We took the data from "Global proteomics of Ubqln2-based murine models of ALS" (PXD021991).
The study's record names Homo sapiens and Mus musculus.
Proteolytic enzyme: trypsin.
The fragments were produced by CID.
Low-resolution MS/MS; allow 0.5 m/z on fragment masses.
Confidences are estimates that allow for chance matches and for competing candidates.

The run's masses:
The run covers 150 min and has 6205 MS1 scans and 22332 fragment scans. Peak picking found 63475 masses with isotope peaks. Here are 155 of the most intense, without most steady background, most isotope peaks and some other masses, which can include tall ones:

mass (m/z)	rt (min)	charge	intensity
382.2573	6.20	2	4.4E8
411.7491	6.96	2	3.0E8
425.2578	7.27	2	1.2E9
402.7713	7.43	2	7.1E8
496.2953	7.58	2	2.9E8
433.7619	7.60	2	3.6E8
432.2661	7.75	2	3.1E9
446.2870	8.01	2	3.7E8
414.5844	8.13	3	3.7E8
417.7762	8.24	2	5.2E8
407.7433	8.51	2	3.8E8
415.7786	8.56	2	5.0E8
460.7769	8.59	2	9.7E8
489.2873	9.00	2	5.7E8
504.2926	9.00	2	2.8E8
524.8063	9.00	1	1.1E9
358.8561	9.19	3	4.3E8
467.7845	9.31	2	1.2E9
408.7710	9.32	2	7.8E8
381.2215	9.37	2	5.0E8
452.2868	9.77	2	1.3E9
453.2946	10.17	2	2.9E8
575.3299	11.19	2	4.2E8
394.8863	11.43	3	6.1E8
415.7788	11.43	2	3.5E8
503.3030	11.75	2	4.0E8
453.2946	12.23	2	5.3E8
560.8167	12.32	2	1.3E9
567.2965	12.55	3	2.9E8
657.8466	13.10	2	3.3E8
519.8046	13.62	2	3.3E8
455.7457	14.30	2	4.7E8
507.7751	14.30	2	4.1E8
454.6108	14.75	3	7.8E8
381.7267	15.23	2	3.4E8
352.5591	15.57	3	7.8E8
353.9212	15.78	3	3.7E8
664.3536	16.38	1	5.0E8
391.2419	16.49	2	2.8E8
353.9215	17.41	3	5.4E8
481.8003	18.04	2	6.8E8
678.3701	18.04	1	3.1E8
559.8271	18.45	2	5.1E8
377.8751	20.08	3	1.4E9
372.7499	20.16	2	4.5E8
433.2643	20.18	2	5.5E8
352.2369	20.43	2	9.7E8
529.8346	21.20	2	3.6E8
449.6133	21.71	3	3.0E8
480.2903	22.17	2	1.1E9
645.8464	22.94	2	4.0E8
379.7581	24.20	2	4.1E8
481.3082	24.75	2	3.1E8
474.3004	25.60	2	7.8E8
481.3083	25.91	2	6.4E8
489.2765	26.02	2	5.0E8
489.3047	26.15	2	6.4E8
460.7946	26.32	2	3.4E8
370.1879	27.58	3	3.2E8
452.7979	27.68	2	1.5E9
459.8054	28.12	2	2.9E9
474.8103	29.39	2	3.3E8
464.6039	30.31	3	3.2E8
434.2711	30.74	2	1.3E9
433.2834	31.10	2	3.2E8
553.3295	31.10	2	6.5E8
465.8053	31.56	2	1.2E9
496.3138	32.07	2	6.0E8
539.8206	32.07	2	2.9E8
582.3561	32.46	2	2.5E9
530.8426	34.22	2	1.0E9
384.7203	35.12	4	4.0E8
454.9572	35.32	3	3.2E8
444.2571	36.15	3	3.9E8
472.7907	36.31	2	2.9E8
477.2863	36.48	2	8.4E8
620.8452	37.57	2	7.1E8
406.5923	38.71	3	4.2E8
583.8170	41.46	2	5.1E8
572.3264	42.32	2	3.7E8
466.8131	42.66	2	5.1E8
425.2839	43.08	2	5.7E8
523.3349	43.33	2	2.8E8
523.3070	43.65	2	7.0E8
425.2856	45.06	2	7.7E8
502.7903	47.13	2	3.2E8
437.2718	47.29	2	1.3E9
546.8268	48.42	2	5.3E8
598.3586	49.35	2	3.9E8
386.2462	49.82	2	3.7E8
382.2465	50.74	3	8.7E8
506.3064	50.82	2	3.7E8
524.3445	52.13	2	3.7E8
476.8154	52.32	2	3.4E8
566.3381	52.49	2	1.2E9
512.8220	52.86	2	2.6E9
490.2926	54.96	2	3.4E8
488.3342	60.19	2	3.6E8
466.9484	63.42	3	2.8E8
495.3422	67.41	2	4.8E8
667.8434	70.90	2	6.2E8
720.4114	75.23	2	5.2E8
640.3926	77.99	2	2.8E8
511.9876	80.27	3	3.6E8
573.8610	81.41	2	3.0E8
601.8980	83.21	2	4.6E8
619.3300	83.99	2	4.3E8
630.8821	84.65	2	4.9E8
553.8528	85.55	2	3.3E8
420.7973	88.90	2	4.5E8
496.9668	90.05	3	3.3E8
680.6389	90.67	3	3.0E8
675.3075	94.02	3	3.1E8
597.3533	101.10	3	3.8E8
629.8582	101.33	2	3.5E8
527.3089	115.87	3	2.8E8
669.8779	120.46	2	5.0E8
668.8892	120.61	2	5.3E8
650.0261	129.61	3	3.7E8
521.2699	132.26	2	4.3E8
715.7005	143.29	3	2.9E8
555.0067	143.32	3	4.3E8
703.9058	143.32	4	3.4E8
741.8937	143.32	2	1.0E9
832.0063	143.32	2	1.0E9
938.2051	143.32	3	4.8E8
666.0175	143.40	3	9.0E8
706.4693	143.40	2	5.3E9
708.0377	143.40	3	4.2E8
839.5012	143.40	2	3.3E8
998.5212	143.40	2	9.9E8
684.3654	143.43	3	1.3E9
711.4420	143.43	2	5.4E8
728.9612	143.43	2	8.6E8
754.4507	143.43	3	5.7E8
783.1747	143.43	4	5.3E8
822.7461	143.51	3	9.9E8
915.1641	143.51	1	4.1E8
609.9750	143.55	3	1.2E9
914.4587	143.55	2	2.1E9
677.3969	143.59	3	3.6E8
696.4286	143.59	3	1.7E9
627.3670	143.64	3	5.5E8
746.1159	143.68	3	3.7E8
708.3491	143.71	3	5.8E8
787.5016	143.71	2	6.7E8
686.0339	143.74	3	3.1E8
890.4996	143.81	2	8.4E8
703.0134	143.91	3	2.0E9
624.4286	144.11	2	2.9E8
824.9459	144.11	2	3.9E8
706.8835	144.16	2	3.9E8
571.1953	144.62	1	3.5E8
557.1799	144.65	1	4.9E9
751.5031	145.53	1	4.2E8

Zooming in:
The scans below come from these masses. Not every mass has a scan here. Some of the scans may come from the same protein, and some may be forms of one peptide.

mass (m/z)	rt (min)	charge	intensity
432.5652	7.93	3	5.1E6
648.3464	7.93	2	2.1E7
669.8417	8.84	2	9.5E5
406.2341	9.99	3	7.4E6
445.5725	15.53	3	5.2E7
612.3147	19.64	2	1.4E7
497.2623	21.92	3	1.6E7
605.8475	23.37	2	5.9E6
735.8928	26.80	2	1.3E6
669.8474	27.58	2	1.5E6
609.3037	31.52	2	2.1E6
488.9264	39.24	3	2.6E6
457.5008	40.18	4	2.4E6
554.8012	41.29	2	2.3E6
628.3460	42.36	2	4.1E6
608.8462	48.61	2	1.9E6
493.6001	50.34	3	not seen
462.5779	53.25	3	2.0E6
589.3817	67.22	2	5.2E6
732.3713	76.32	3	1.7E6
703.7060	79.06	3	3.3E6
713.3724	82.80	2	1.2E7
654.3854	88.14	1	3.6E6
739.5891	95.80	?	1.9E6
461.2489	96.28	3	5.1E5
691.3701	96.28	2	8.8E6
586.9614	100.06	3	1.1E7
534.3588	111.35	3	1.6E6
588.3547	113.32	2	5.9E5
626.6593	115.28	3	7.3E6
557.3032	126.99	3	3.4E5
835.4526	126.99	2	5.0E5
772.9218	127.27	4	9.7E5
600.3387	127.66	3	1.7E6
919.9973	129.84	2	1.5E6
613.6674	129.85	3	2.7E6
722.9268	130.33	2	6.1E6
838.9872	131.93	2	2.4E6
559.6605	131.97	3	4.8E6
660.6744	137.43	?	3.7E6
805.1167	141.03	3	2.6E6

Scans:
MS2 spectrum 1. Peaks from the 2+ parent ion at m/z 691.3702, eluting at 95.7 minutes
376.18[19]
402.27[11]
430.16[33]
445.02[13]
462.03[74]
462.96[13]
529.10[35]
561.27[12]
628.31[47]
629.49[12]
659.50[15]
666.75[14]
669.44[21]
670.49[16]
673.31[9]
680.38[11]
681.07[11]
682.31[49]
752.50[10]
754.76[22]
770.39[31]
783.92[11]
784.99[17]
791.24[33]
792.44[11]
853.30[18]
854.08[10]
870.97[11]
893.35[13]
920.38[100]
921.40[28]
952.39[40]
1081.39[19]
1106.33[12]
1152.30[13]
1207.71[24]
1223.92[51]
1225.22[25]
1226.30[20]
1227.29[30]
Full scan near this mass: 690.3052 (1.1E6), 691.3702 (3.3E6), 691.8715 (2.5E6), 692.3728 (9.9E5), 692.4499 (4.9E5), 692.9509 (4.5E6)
Hits:
* [+229.1629]-AEVVYEWTR | high, 99%
Protein: Gamma-aminobutyric acid receptor subunit alpha-1 (Gabra1, P62812)
Labelled peaks:
ion	m/z
a2	402.27
b2	430.16
y3-NH3	445.02
y3	462.03
y3 isotope	462.96
b3	529.10
b4	628.31
b4 isotope	629.49
parent-H2O++	682.31
b5	791.24
y6	853.30
b6	920.38
b6 isotope	921.40
y7	952.39
y8	1081.39
b7	1106.33

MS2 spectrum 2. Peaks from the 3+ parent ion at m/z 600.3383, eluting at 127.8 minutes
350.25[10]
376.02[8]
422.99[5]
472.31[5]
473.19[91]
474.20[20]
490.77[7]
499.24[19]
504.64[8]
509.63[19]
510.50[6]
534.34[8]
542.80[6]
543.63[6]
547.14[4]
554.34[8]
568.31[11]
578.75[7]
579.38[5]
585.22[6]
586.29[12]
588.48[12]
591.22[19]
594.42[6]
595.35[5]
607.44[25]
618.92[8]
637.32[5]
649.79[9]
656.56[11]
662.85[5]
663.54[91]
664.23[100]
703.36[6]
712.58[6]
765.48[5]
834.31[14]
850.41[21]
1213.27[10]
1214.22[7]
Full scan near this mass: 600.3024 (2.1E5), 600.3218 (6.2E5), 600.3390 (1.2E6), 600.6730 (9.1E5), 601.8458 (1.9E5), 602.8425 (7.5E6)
Hits:
* [+229.1629]-ENTLFYSEIPK[+229.1629] | fairly high, 90%
Protein: Dipeptidyl peptidase 8 (Dpp8, Q80YA7)
Labelled peaks:
ion	m/z
y1	376.02
y2	473.19
y2 isotope	474.20
b6++	499.24
b7++	542.80
y3-H2O	568.31
y3	586.29
parent-H2O+++	594.42
b8++	607.44
b9++ or y9++	663.54
b10-H2O++	703.36
b5	834.31

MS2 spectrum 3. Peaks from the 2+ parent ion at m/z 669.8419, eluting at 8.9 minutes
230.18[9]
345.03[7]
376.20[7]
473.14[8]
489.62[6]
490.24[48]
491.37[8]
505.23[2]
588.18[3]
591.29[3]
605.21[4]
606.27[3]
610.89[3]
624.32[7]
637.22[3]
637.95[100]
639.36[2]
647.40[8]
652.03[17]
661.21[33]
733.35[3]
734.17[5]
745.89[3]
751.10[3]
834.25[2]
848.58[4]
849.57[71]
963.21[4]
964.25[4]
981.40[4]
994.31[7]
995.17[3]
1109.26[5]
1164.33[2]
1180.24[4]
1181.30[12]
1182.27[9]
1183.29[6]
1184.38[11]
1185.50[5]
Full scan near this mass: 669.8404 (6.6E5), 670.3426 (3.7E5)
Hits:
* [+229.1629]-DC[+57.0215]TQDNK[+229.1629] | high, 99%
Protein: Protein-tyrosine kinase 2-beta (Ptk2b, Q9QVP9)
Labelled peaks:
ion	m/z
b1	345.03
y1	376.20
y2-NH3	473.14
y2	490.24
y2 isotope	491.37
b2	505.23
y3	605.21
parent-H2O++	661.21
y4	733.35
b4	734.17
y5	834.25
b5	849.57
b6	963.21
y6	994.31
y6 isotope	995.17

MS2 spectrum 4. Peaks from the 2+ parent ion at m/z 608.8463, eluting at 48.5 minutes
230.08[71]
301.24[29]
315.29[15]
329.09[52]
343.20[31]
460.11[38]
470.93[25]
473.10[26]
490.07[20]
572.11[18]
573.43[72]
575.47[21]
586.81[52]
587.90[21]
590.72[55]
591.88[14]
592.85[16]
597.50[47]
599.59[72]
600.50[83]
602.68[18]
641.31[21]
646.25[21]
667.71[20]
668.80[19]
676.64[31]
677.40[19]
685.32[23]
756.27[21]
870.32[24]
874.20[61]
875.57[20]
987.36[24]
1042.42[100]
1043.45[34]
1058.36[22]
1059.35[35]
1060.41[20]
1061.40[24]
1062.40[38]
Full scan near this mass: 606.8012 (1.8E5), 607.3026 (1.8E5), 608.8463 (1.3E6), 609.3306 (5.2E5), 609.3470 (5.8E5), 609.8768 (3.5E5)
Hits:
* [+229.1629]-LGATLANGDR | high, 99%
Protein: PEX5-related protein (Pex5l, Q8C437)
Labelled peaks:
ion	m/z
a1	315.29
b1	343.20
b3	470.93
b4	572.11
parent-H2O++	599.59
parent-NH3++	600.50
b5	685.32
b6	756.27
b7	870.32
y9	874.20
b9	1042.42
b9 isotope	1043.45

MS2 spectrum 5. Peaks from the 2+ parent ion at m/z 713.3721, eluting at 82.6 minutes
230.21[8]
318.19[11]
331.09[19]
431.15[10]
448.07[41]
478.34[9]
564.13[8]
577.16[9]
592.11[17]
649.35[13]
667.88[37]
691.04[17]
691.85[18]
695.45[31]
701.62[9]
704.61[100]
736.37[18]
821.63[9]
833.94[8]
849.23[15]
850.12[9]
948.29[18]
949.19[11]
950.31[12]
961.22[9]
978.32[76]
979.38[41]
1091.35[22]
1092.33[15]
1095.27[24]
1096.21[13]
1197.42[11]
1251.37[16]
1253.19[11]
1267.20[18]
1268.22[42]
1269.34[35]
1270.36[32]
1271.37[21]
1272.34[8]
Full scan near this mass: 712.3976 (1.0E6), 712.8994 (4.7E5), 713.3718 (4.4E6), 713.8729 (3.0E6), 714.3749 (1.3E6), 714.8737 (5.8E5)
Hits:
* [+229.1629]-TFNGSIELC[+57.0215]R | high, 99%
Protein: Rho guanine nucleotide exchange factor 2 (Arhgef2, Q60875)
Labelled peaks:
ion	m/z
b1	331.09
y3-NH3	431.15
y3	448.07
b2	478.34
a3	564.13
y4	577.16
b3	592.11
b4	649.35
parent-H2O++	704.61
b5	736.37
b6	849.23
b6 isotope	850.12
y8	948.29
y8 isotope	949.19
a7	950.31
b7-NH3	961.22
b7	978.32
b7 isotope	979.38
b8	1091.35
b8 isotope	1092.33
y9	1095.27
y9 isotope	1096.21
b9	1251.37

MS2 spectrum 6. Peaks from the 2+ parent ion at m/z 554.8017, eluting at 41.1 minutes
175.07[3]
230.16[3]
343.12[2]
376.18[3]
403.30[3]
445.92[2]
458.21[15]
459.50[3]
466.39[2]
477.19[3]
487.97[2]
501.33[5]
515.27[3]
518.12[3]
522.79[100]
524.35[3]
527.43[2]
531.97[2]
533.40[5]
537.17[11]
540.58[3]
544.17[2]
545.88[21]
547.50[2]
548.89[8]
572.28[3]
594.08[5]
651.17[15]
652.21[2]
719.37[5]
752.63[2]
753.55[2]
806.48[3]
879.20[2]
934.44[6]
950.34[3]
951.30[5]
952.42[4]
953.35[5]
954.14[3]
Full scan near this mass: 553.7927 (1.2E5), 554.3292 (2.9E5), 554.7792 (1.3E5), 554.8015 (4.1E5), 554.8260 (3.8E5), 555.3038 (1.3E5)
Hits:
* [+229.1629]-LDNFSQR | high, 99%
Protein: Tyrosine-protein kinase Mer (Mertk, Q60805)
Labelled peaks:
ion	m/z
y1	175.07
b1	343.12
b2	458.21
y4	537.17
parent-H2O++	545.88
b3	572.28
y5	651.17
y5 isotope	652.21
b4	719.37
b5	806.48
b6	934.44

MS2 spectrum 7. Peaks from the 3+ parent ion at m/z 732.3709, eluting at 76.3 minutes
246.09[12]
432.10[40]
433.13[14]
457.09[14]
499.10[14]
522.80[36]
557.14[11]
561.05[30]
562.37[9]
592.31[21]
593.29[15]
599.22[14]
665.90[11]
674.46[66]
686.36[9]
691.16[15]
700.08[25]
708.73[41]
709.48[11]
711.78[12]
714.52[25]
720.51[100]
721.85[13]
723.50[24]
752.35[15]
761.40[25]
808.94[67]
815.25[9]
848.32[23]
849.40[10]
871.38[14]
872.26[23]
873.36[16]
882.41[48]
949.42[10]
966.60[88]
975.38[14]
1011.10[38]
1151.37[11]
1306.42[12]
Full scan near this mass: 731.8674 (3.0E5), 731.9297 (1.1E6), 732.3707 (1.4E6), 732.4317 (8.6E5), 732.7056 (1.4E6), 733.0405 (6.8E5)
Hits:
* [+229.1629]-AQGLSEQTSDTSSLESVAR | high, 99%
Protein: Transcriptional repressor NF-X1 (Nfx1, B1AY10)
Labelled peaks:
ion	m/z
y2	246.09
y4	432.10
y4 isotope	433.13
b8++	522.80
b9-H2O++	557.14
y5	561.05
b4	599.22
b11++ or y6	674.46
b5	686.36
y13++	691.16
b12-H2O++	708.73
b13-H2O++	752.35
y7 or b13++	761.40
b14-H2O++	808.94
b6	815.25
y8	848.32
y8 isotope	849.40
b15++	882.41
y9	949.42
b17-H2O++	966.60
b17++	975.38
b18++	1011.10
y11	1151.37

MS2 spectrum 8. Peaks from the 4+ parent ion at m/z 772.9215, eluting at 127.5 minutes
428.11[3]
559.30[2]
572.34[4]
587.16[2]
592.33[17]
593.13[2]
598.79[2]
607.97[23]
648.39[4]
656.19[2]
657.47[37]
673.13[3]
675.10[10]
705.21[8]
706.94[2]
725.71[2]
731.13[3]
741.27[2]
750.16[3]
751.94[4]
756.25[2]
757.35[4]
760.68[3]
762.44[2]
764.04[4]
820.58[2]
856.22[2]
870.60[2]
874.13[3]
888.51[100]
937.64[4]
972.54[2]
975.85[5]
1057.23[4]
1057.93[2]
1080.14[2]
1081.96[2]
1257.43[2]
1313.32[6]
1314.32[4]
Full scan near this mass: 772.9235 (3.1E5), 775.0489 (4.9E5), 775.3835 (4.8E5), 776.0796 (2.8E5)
Hits:
* [+229.1629]-EEVASETPAAVPDITPPAPDRPIEK[+229.1629] selected as M+1 | fairly high, 85%
Protein: Protein CASC3 (Casc3, Q8K3W3)
Labelled peaks:
ion	m/z
b3	587.16
y14+++	592.33
b10++	607.97
b11++	657.47
y10++	675.10
b6	874.13
y15++	937.64
b11	1313.32
b11 isotope	1314.32

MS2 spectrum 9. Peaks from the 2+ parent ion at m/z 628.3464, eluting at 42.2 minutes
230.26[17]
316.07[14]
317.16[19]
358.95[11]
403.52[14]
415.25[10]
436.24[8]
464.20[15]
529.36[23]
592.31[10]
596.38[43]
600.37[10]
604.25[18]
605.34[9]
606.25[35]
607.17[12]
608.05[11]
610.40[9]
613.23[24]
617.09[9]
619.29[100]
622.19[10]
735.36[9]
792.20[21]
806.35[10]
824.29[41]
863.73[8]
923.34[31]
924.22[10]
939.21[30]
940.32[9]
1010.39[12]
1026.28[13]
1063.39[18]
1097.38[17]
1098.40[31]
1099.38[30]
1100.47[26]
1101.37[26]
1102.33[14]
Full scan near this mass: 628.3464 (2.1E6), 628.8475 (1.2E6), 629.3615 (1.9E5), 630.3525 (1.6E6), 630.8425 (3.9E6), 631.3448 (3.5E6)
Hits:
* [+229.1629]-SFSTTAVSAR | high, 99%
Protein: Syntaxin-binding protein 1 (Stxbp1, O08599)
Labelled peaks:
ion	m/z
y3-NH3	316.07
b1	317.16
a2	436.24
b2	464.20
y6	604.25
y6 isotope	605.34
parent-H2O++	619.29
y8	792.20
b6-H2O	806.35
b6	824.29
b7	923.34
b7 isotope	924.22
y9	939.21
y9 isotope	940.32
b8	1010.39
b9-H2O	1063.39

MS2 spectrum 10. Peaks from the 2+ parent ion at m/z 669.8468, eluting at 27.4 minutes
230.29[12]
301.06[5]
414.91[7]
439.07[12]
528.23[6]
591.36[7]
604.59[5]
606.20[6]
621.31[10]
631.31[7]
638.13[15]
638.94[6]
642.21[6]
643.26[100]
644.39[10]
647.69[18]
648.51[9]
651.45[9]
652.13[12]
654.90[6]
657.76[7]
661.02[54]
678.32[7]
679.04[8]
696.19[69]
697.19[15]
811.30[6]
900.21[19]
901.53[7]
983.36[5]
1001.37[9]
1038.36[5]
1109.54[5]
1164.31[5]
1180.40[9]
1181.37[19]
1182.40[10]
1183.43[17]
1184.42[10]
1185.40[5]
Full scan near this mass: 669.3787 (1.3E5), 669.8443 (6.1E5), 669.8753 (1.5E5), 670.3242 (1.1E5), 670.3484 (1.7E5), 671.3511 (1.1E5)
Hits:
* [+229.1629]-ANIDQETYR | high, 99%
Protein: Protein-tyrosine kinase 2-beta (Ptk2b, Q9QVP9)
Labelled peaks:
ion	m/z
b1	301.06
y3	439.07
b3	528.23
b4	643.26
b4 isotope	644.39
parent-H2O++	661.02
y5-H2O	678.32
y5	696.19
y5 isotope	697.19
y6	811.30
b6	900.21
b7-H2O	983.36
b7	1001.37
y8	1038.36
b8	1164.31

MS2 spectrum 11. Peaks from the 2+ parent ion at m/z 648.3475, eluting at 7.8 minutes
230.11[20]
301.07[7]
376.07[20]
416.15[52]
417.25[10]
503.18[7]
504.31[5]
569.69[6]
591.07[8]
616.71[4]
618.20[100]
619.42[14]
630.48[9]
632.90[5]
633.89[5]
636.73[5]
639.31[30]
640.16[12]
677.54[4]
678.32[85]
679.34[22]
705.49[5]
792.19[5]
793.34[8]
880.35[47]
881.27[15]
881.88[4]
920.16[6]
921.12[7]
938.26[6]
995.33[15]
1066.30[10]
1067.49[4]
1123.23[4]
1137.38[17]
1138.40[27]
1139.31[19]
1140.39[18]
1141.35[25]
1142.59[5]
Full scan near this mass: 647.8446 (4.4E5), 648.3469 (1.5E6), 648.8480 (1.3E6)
Hits:
* [+229.1629]-ADSDSSQK[+229.1629] | high, 99%
Protein: Rho guanine nucleotide exchange factor 2 (Arhgef2, Q60875)
Labelled peaks:
ion	m/z
b1	301.07
y1	376.07
b2	416.15
b2 isotope	417.25
b3	503.18
b4	618.20
parent-H2O++	639.31
y4	678.32
y4 isotope	679.34
b6	792.19
y5	793.34
y6	880.35
y6 isotope	881.27
y7	995.33

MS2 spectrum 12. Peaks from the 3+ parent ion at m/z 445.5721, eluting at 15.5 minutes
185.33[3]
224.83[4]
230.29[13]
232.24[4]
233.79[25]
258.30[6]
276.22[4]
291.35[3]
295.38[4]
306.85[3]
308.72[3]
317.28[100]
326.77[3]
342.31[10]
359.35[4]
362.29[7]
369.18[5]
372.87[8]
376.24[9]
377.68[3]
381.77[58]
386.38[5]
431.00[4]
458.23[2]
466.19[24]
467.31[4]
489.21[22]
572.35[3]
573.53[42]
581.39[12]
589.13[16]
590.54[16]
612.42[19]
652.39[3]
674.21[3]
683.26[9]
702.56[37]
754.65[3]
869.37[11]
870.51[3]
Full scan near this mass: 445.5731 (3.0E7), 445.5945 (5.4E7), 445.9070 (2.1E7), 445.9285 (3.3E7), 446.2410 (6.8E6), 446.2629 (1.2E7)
Hits:
* [+229.1629]-VGPEAADPHGR | high, 99%
Protein: Synaptotagmin-3 (Syt3, O35681)
Labelled peaks:
ion	m/z
y2	232.24
y4++	233.79
y5++	291.35
y9+++	317.28
y6++	326.77
b5++	342.31
y7++	362.29
y3	369.18
b6++	377.68
b2	386.38
y4	466.19
y4 isotope	467.31
y5	581.39
b4	612.42
y6	652.39
b5	683.26
b7	869.37
b7 isotope	870.51

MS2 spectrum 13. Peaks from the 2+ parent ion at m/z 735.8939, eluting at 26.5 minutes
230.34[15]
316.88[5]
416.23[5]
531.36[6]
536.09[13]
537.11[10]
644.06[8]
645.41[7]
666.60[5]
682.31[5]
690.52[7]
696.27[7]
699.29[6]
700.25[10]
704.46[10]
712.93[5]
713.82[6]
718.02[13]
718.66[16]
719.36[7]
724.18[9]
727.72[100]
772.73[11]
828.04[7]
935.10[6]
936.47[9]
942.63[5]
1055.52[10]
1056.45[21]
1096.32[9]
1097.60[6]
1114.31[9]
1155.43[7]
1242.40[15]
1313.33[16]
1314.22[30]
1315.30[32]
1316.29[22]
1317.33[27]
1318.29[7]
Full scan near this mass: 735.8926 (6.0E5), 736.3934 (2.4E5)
Hits:
* [+229.1629]-SVNNQYC[+57.0215]K[+229.1629] | high, 98%
Protein: Tyrosine-protein phosphatase non-receptor type 3 (Ptpn3, A2ALK8)
Labelled peaks:
ion	m/z
b1	316.88
b2	416.23
y2	536.09
b4	644.06
y3-NH3	682.31
y3	699.29
parent-NH3++	727.72
y6	1055.52

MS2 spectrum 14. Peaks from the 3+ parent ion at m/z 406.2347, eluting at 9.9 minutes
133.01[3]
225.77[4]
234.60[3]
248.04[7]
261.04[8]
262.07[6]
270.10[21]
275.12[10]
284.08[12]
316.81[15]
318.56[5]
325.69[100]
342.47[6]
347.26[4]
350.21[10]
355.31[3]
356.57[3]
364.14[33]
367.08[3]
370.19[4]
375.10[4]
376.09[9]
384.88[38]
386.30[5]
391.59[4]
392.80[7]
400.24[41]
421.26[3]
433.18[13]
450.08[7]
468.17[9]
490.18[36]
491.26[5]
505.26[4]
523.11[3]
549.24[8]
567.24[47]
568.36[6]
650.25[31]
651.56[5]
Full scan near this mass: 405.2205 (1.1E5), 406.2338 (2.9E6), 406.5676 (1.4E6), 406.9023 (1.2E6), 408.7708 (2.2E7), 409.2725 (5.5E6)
Hits:
* [+229.1629]-HTVC[+57.0215]GGK[+229.1629] | high, 99%
Protein: Autophagy-related protein 2 homolog B (Atg2b, Q80XK6)
Labelled peaks:
ion	m/z
b2++	234.60
b3-H2O++	275.12
b3++	284.08
y4++	325.69
b4++	364.14
b1	367.08
y5++	375.10
y1	376.09
b5++	392.80
parent-H2O+++	400.24
b6++	421.26
y2	433.18
b2	468.17
y3	490.18
y3 isotope	491.26
b3-H2O	549.24
b3	567.24
b3 isotope	568.36
y4	650.25

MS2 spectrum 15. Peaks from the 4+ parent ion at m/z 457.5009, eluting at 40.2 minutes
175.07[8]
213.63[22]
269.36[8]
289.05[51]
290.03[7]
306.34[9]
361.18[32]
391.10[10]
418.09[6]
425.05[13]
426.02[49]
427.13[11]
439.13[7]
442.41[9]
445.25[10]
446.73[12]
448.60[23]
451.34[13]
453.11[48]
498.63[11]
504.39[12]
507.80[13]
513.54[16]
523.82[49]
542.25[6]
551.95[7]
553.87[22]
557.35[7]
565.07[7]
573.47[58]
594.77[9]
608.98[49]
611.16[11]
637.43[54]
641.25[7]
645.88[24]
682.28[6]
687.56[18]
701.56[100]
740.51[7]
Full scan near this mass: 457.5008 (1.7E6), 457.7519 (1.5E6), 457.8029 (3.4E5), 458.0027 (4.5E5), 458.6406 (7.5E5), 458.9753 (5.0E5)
Hits:
* [+229.1629]-TSFRPVEVAGQHGGR | high, 99%
Protein: Protein CASC3 (Casc3, Q8K3W3)
Labelled peaks:
ion	m/z
y1	175.07
y4++	213.63
y3	289.05
y6++	306.34
b4++	361.18
y8++	391.10
b2	418.09
y4	426.02
y4 isotope	427.13
y9-H2O++	446.73
parent-H2O++++	453.11
b12+++	513.54
b7++	523.82
y11++	553.87
b3	565.07
b8++	573.47
b9++	608.98
y6	611.16
b10++	637.43
y7	682.28
b11++	701.56

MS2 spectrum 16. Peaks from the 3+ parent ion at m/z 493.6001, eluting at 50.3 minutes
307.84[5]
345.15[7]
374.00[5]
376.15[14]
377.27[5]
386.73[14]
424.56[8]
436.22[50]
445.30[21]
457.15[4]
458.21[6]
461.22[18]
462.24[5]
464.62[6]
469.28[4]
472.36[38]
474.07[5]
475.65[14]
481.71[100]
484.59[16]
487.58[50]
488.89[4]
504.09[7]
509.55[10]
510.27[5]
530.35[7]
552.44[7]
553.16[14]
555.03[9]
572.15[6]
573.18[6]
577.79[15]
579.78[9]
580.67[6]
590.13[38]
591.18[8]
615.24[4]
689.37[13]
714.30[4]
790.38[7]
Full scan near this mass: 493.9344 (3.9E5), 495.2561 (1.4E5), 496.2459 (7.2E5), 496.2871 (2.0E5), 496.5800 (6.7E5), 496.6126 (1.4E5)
Hits:
* [+229.1629]-LMQSTVESAQR | high, 99%
Protein: C-1-tetrahydrofolate synthase, cytoplasmic (Mthfd1, Q922D8)
Labelled peaks:
ion	m/z
b5-H2O++ or y7-H2O++	386.73
b6-H2O++	436.22
b6++	445.30
y4	461.22
y4 isotope	462.24
parent-H2O+++	487.58
b8++	553.16
b9-H2O++	579.78
y5	590.13
y5 isotope	591.18
y6 or b4	689.37

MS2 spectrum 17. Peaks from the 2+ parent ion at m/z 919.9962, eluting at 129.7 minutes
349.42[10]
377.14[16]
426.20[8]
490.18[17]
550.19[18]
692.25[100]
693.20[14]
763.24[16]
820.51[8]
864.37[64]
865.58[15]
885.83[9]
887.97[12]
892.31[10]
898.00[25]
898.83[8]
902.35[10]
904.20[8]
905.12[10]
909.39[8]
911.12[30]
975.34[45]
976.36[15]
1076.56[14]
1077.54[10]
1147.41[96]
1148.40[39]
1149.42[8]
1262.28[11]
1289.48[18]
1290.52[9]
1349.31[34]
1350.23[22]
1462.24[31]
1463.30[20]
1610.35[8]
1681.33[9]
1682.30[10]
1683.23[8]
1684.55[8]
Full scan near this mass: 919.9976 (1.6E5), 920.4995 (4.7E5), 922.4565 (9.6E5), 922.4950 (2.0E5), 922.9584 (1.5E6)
Hits:
* [+229.1629]-FISDATPQAEVYLR | high, 99%
Protein: TBC1 domain family member 7 (Tbc1d7, Q9D0K0)
Labelled peaks:
ion	m/z
b1	377.14
b2	490.18
y4	550.19
b4	692.25
b4 isotope	693.20
b5	763.24
b6	864.37
parent-H2O++	911.12
y8	975.34
y8 isotope	976.36
y9	1076.56
y9 isotope	1077.54
y10	1147.41
y10 isotope	1148.40
b10	1289.48
b10 isotope	1290.52

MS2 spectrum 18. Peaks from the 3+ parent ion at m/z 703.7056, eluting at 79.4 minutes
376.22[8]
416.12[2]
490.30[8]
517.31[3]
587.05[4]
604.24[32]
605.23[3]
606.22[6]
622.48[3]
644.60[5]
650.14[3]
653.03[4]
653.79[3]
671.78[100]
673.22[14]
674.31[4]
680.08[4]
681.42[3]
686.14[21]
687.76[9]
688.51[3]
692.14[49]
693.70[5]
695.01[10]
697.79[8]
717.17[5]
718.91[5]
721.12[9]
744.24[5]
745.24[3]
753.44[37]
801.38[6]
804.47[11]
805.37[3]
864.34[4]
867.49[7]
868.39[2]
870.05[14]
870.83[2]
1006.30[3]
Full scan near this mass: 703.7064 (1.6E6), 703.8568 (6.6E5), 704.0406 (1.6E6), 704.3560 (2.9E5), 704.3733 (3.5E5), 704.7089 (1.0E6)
Hits:
* [+229.1629]-SVTGVMSDNSGQLNNK[+229.1629] | high, 99%
Protein: Isoform 4 of Microtubule-associated protein 4 (Map4, P27546-4) (or a close relative)
Labelled peaks:
ion	m/z
y1	376.22
b2	416.12
y2	490.30
b3	517.31
y3	604.24
y3 isotope	605.23
b5	673.22
b5 isotope	674.31
b12-H2O++	687.76
y11++	718.91
b13++	753.44
b6	804.47
b6 isotope	805.37
b15++	867.49
b8	1006.30

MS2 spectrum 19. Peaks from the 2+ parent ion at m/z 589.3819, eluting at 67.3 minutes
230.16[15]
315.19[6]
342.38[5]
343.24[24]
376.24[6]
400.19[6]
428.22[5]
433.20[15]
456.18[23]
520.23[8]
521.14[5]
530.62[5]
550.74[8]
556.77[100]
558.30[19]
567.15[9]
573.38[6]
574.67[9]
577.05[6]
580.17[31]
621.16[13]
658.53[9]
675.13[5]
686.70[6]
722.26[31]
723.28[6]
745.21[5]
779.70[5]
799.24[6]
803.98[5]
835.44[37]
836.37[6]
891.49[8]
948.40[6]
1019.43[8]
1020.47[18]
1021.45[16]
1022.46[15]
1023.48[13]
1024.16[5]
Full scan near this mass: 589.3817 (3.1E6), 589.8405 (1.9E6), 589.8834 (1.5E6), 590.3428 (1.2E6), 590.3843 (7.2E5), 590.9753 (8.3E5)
Hits:
* [+229.1629]-LLTTSGK[+229.1629] | high, 99%
Protein: Leucine zipper putative tumor suppressor 3 (Lzts3, A2AHG0)
Labelled peaks:
ion	m/z
a1	315.19
b1	343.24
y1	376.24
a2	428.22
y2	433.20
b2	456.18
y3	520.23
parent-H2O++	580.17
y4	621.16
b4	658.53
y5	722.26
y5 isotope	723.28
b5	745.21
y6	835.44
y6 isotope	836.37

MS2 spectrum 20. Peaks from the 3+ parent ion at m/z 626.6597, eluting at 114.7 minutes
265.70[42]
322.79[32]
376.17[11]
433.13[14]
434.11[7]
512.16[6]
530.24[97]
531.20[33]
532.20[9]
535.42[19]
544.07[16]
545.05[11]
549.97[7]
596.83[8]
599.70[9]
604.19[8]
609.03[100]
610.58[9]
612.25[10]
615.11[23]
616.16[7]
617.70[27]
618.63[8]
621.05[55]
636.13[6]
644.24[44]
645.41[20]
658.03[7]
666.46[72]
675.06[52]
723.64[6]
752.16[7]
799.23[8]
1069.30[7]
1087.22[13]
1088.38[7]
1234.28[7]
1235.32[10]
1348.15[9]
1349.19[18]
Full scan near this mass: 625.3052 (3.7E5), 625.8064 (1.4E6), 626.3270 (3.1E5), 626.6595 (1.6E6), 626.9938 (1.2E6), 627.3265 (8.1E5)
Hits:
* [+229.1629]-VC[+57.0215]FYSNSFNPGK[+229.1629] | high, 99%
Protein: Protein-tyrosine kinase 2-beta (Ptk2b, Q9QVP9)
Labelled peaks:
ion	m/z
y3++	265.70
y4++	322.79
y1	376.17
y2	433.13
y3-H2O	512.16
y3	530.24
y3 isotope	531.20
b7++	544.07
b8++	617.70
b3	636.13
y4	644.24
y4 isotope	645.41
b9++	675.06
b10++	723.64
b11++	752.16
b4	799.23
b7-H2O	1069.30
b7	1087.22
b7 isotope	1088.38

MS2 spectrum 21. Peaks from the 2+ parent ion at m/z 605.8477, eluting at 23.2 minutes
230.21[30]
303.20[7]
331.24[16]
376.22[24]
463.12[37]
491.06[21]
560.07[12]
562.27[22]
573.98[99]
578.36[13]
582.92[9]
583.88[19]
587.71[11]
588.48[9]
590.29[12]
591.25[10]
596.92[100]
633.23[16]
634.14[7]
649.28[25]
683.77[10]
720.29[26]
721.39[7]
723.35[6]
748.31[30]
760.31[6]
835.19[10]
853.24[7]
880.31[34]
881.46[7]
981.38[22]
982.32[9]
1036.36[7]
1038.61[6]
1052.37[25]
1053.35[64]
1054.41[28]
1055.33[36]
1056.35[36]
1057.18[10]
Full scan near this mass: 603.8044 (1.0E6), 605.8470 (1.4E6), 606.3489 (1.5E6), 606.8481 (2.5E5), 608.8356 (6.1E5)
Hits:
* [+229.1629]-TC[+57.0215]SAVSK[+229.1629] | high, 99%
Protein: TBC1 domain family member 7 (Tbc1d7, Q9D0K0)
Labelled peaks:
ion	m/z
a1	303.20
b1	331.24
y1	376.22
y2 or a2	463.12
b2	491.06
b3-H2O	560.07
y3	562.27
b3	578.36
parent-H2O++	596.92
y4	633.23
y4 isotope	634.14
b4	649.28
y5	720.29
y5 isotope	721.39
b5	748.31
b6	835.19
y6	880.31
y6 isotope	881.46

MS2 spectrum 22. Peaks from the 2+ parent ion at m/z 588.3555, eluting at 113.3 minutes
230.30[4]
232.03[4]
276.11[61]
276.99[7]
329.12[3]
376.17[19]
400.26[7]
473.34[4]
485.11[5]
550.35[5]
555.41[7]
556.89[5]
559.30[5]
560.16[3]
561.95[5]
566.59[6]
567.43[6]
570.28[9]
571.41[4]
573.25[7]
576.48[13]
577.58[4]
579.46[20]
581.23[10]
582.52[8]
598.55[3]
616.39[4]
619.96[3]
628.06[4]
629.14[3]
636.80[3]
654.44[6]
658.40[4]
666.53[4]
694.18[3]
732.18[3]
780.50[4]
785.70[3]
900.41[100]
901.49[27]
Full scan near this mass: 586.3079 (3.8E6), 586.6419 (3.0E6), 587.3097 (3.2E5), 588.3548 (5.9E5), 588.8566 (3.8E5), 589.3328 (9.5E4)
Hits:
* [+229.1629]-VLLVMDTR | medium, 70%
Protein: Ribosomal protein S6 kinase delta-1 (Rps6kc1, Q8BLK9), if the peptide is right
Labelled peaks:
ion	m/z
y2	276.11
b1	329.12
b3	555.41
parent-H2O++	579.46
b4	654.44
b6	900.41
b6 isotope	901.49

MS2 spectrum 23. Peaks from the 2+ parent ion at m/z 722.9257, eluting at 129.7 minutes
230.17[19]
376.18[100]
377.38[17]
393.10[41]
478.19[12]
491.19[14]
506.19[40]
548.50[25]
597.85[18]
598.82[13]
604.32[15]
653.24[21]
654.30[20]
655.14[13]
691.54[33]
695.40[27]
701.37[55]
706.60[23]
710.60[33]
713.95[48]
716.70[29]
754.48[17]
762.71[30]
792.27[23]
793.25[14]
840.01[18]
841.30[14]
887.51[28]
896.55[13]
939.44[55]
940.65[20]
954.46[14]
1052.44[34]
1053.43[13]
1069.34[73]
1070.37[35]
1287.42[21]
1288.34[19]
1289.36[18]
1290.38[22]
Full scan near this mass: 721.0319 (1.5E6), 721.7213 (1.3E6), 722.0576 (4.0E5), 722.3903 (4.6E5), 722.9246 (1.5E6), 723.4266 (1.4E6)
Hits:
* [+229.1629]-YIFTSLDK[+229.1629] | high, 99%
Protein: Rho guanine nucleotide exchange factor 2 (Arhgef2, Q60875)
Labelled peaks:
ion	m/z
y1	376.18
y1 isotope	377.38
b1	393.10
a2	478.19
y2	491.19
b2	506.19
y3	604.32
b3	653.24
y4	691.54
parent-H2O++	713.95
y5	792.27
y5 isotope	793.25
b5	841.30
y6	939.44
b6	954.46
y7	1052.44
y7 isotope	1053.43
b7	1069.34
b7 isotope	1070.37

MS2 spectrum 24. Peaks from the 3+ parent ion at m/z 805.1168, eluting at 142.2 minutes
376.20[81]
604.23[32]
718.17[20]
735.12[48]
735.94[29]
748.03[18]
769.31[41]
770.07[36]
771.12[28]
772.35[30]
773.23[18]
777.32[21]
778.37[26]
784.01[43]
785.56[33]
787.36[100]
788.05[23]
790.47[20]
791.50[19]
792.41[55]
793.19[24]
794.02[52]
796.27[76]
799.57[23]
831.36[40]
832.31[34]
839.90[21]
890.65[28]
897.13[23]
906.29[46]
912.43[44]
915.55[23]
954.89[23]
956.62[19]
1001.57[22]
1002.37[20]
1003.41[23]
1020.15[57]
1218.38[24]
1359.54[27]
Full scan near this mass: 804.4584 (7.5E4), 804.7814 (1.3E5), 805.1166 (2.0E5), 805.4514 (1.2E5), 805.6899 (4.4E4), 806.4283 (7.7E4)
Hits: no peptide assigned

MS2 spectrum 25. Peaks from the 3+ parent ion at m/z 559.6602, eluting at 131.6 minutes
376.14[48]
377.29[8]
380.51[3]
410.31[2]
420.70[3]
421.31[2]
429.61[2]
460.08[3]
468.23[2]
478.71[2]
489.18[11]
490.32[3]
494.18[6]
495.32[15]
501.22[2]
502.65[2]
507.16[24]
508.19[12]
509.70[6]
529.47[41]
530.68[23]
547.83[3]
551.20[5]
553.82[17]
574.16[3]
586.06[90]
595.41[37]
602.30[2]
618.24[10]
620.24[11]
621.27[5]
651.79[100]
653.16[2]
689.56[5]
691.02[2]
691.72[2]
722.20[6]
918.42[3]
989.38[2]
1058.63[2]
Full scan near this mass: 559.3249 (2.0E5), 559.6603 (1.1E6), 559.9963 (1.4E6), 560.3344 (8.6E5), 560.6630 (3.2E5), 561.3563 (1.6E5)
Hits:
* [+229.1629]-EEVASLQAIMK[+229.1629] | high, 99%
Protein: Rab GTPase-binding effector protein 1 (Rabep1, O35551)
Labelled peaks:
ion	m/z
y1	376.14
y1 isotope	377.29
y5++	410.31
b6-H2O++	420.70
b6++	429.61
a2	460.08
y2-H2O	489.18
y2-H2O isotope	490.32
y7-H2O++	501.22
y2	507.16
b8++	529.47
parent-H2O+++	553.82
b9++	586.06
y9++	595.41
y3	620.24
y3 isotope	621.27
b10++	651.79

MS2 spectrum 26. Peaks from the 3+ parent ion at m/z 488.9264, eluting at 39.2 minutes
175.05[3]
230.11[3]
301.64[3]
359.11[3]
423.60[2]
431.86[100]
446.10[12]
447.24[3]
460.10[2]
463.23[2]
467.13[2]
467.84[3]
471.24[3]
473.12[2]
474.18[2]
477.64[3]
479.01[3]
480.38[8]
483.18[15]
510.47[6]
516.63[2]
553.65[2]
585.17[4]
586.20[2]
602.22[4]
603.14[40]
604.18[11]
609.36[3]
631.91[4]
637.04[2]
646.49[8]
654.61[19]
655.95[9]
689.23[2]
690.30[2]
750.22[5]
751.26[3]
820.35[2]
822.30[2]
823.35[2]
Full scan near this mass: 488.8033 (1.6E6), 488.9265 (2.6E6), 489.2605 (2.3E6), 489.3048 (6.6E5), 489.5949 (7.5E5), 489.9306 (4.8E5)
Hits:
* [+229.1629]-EEDFIRPSSR | high, 98%
Protein: Protein-tyrosine kinase 2-beta (Ptk2b, Q9QVP9)
Labelled peaks:
ion	m/z
y1	175.05
y5++	301.64
b1	359.11
y7++	431.86
y4	446.10
y4 isotope	447.24
a2	460.10
parent-H2O+++	483.18
y9++	553.65
b3	603.14
b3 isotope	604.18
b4	750.22
b4 isotope	751.26

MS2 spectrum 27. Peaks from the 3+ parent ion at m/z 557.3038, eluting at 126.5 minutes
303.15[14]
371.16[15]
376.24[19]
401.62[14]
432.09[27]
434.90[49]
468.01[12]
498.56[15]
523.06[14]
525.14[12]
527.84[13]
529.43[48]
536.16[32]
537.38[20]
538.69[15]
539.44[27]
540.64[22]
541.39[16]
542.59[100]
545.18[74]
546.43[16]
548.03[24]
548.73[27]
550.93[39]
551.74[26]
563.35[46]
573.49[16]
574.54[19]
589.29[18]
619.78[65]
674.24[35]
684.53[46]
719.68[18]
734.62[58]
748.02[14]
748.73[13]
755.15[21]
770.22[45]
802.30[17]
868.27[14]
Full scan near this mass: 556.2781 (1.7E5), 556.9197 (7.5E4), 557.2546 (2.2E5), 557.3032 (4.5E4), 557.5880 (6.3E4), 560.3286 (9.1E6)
Hits:
* [+229.1629]-DALPELQELEAGR | high, 99%
Protein: Ribosome biogenesis protein SLX9 homolog (Slx9, P58468)
Labelled peaks:
ion	m/z
y3	303.15
y7++	401.62
y4	432.09
b6++	434.90
y5	545.18
b8++	563.35
b9++	619.78
y6	674.24
b10++	684.53
y7	802.30

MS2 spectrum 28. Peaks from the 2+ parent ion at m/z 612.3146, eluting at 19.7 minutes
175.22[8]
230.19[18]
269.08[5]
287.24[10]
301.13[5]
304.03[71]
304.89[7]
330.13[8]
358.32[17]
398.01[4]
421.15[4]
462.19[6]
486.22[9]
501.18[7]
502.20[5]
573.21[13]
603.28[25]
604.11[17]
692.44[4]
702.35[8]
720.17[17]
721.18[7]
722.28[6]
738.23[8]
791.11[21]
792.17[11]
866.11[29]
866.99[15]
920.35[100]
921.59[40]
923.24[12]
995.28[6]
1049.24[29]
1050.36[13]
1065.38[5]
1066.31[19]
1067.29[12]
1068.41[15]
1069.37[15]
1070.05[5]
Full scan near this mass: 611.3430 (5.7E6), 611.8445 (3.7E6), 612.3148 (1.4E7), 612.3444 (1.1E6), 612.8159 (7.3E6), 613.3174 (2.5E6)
Hits:
* [+229.1629]-QGASFAEER | high, 99%
Protein: Leucine zipper putative tumor suppressor 3 (Lzts3, A2AHG0)
Labelled peaks:
ion	m/z
y1	175.22
y2	304.03
a1	330.13
b1	358.32
b2-NH3	398.01
b3	486.22
b4	573.21
parent-H2O++	603.28
b5-H2O	702.35
b5 or y6-H2O	720.17
y6	738.23
b6 or y7-H2O	791.11
y8	866.11
y8 isotope	866.99
b7	920.35
b8	1049.24
b8 isotope	1050.36

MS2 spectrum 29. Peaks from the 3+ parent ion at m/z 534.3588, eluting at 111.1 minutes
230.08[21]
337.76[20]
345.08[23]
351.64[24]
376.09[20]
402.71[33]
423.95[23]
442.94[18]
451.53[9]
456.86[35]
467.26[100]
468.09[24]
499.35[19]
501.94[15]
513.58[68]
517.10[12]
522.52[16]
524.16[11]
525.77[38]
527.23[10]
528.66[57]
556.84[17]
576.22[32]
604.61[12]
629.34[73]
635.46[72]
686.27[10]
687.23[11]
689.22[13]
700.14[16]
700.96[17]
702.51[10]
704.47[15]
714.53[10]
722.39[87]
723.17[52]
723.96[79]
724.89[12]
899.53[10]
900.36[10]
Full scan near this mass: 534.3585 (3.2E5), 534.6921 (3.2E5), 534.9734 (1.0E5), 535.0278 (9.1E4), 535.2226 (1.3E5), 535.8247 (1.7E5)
Hits:
* [+229.1629]-DK[+229.1629]PLLSLK[+229.1629] | high, 99%
Protein: F-box/LRR-repeat protein 4 (Fbxl4, Q8BH70)
Labelled peaks:
ion	m/z
b1 or y4++	345.08
b2++	351.64
y1	376.09
b4++	456.86
b5++	513.58
b6++	556.84
y3	576.22
y7++	629.34
y4	689.22
b2	702.51
y6	899.53

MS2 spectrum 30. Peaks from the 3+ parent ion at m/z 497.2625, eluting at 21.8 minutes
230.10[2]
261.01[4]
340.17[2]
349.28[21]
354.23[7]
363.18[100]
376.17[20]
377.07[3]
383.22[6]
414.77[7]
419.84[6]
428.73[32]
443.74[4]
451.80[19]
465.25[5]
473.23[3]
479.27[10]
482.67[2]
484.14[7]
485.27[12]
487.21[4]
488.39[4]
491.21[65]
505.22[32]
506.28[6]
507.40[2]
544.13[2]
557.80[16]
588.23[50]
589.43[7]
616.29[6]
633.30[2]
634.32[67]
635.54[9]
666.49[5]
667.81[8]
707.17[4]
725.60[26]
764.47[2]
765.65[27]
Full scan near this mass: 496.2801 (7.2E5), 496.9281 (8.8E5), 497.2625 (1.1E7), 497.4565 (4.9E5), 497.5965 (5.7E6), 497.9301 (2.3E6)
Hits:
* [+229.1629]-TAADHMEEK[+229.1629] | high, 99%
Protein: Rab GTPase-binding effector protein 1 (Rabep1, O35551)
Labelled peaks:
ion	m/z
b5++	363.18
y1	376.17
y1 isotope	377.07
y4++	383.22
b6++	428.73
y5++	451.80
b3	473.23
y2-H2O	487.21
parent-H2O+++	491.21
y2	505.22
y2 isotope	506.28
b8++	557.80
b4	588.23
b4 isotope	589.43
y3-H2O	616.29
y3	634.32

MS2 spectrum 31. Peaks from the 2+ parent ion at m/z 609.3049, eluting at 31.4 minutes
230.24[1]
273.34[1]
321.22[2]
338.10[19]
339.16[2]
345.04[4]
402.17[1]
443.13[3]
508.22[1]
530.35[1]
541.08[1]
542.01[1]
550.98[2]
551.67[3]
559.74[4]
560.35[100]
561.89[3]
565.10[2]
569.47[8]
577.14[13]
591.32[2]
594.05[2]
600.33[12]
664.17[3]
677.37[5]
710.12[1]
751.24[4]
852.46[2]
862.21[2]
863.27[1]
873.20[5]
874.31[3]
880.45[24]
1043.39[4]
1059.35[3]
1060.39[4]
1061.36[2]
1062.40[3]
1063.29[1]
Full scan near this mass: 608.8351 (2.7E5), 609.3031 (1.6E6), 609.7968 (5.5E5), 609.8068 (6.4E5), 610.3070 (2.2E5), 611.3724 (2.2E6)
Hits:
* [+229.1629]-DYGVSEYR | high, 99%
Protein: Solute carrier family 15 member 2 (Slc15a2, Q9ES07)
Labelled peaks:
ion	m/z
y2	338.10
b1	345.04
b3	565.10
parent-H2O++	600.33
b4	664.17
b5	751.24
y7	873.20
y7 isotope	874.31
b6	880.45
b7	1043.39

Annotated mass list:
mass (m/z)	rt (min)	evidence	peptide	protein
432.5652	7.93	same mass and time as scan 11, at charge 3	[+229.1629]-ADSDSSQK[+229.1629]	Arhgef2
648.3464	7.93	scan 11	[+229.1629]-ADSDSSQK[+229.1629]	Arhgef2
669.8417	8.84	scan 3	[+229.1629]-DC[+57.0215]TQDNK[+229.1629]	Ptk2b
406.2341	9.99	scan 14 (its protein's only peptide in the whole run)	[+229.1629]-HTVC[+57.0215]GGK[+229.1629]	Atg2b (rests on one peptide)
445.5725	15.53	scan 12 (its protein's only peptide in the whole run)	[+229.1629]-VGPEAADPHGR	Syt3 (rests on one peptide)
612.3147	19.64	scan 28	[+229.1629]-QGASFAEER	Lzts3
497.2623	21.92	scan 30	[+229.1629]-TAADHMEEK[+229.1629]	Rabep1
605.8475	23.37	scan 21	[+229.1629]-TC[+57.0215]SAVSK[+229.1629]	Tbc1d7
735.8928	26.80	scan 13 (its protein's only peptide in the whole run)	[+229.1629]-SVNNQYC[+57.0215]K[+229.1629]	Ptpn3 (rests on one peptide)
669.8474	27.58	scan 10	[+229.1629]-ANIDQETYR	Ptk2b
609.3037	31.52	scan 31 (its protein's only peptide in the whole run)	[+229.1629]-DYGVSEYR	Slc15a2 (rests on one peptide)
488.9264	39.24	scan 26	[+229.1629]-EEDFIRPSSR	Ptk2b
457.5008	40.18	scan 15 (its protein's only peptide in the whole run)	[+229.1629]-TSFRPVEVAGQHGGR	Casc3 (rests on one peptide)
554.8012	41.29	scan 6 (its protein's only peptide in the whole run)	[+229.1629]-LDNFSQR	Mertk (rests on one peptide)
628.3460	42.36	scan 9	[+229.1629]-SFSTTAVSAR	Stxbp1
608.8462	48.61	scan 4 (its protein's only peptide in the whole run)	[+229.1629]-LGATLANGDR	Pex5l (rests on one peptide)
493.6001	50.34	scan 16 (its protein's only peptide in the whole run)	[+229.1629]-LMQSTVESAQR	Mthfd1 (rests on one peptide)
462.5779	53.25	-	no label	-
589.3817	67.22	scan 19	[+229.1629]-LLTTSGK[+229.1629]	Lzts3
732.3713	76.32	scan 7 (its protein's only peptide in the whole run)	[+229.1629]-AQGLSEQTSDTSSLESVAR	Nfx1 (rests on one peptide)
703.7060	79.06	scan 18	[+229.1629]-SVTGVMSDNSGQLNNK[+229.1629]	Map4 (or a close relative)
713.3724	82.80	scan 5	[+229.1629]-TFNGSIELC[+57.0215]R	Arhgef2
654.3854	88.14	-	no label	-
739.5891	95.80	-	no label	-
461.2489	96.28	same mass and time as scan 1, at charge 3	[+229.1629]-AEVVYEWTR	Gabra1
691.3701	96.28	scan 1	[+229.1629]-AEVVYEWTR	Gabra1
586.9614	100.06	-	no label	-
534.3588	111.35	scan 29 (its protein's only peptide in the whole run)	[+229.1629]-DK[+229.1629]PLLSLK[+229.1629]	Fbxl4 (rests on one peptide)
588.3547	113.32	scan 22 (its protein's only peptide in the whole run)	[+229.1629]-VLLVMDTR (uncertain)	Rps6kc1, if the peptide is right (rests on one peptide)
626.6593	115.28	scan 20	[+229.1629]-VC[+57.0215]FYSNSFNPGK[+229.1629]	Ptk2b
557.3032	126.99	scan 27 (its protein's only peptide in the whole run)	[+229.1629]-DALPELQELEAGR	Slx9 (rests on one peptide)
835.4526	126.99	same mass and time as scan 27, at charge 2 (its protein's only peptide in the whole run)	[+229.1629]-DALPELQELEAGR	Slx9 (rests on one peptide)
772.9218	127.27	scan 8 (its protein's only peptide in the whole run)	[+229.1629]-EEVASETPAAVPDITPPAPDRPIEK[+229.1629] selected as M+1	Casc3 (rests on one peptide)
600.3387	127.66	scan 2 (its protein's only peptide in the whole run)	[+229.1629]-ENTLFYSEIPK[+229.1629]	Dpp8 (rests on one peptide)
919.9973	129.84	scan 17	[+229.1629]-FISDATPQAEVYLR	Tbc1d7
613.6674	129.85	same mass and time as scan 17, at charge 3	[+229.1629]-FISDATPQAEVYLR	Tbc1d7
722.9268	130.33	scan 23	[+229.1629]-YIFTSLDK[+229.1629]	Arhgef2
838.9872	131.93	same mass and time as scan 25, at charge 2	[+229.1629]-EEVASLQAIMK[+229.1629]	Rabep1
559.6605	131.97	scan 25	[+229.1629]-EEVASLQAIMK[+229.1629]	Rabep1
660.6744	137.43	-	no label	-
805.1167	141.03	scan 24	no label	-

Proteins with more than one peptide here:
- Scans 3, 10, 20 and 26: 4 peptides of Protein-tyrosine kinase 2-beta (Ptk2b, Q9QVP9). These scans cover residues 43-54, 258-266, 462-468 and 781-790 of its 1009 residues.
- Scans 5, 11 and 23: 3 peptides of Rho guanine nucleotide exchange factor 2 (Arhgef2, Q60875). These scans cover residues 511-518 and 706-723 of its 985 residues.
- Scans 8 and 15: 2 peptides of Protein CASC3 (Casc3, Q8K3W3). These scans cover residues 321-335 and 374-398 of its 698 residues.
- Scans 17 and 21: 2 peptides of TBC1 domain family member 7 (Tbc1d7, Q9D0K0). These scans cover residues 97-110 and 194-200 of its 293 residues.
- Scans 19 and 28: 2 peptides of Leucine zipper putative tumor suppressor 3 (Lzts3, A2AHG0). These scans cover residues 174-180 and 621-629 of its 700 residues.
- Scans 25 and 30: 2 peptides of Rab GTPase-binding effector protein 1 (Rabep1, O35551). These scans cover residues 112-122 and 693-701 of its 862 residues.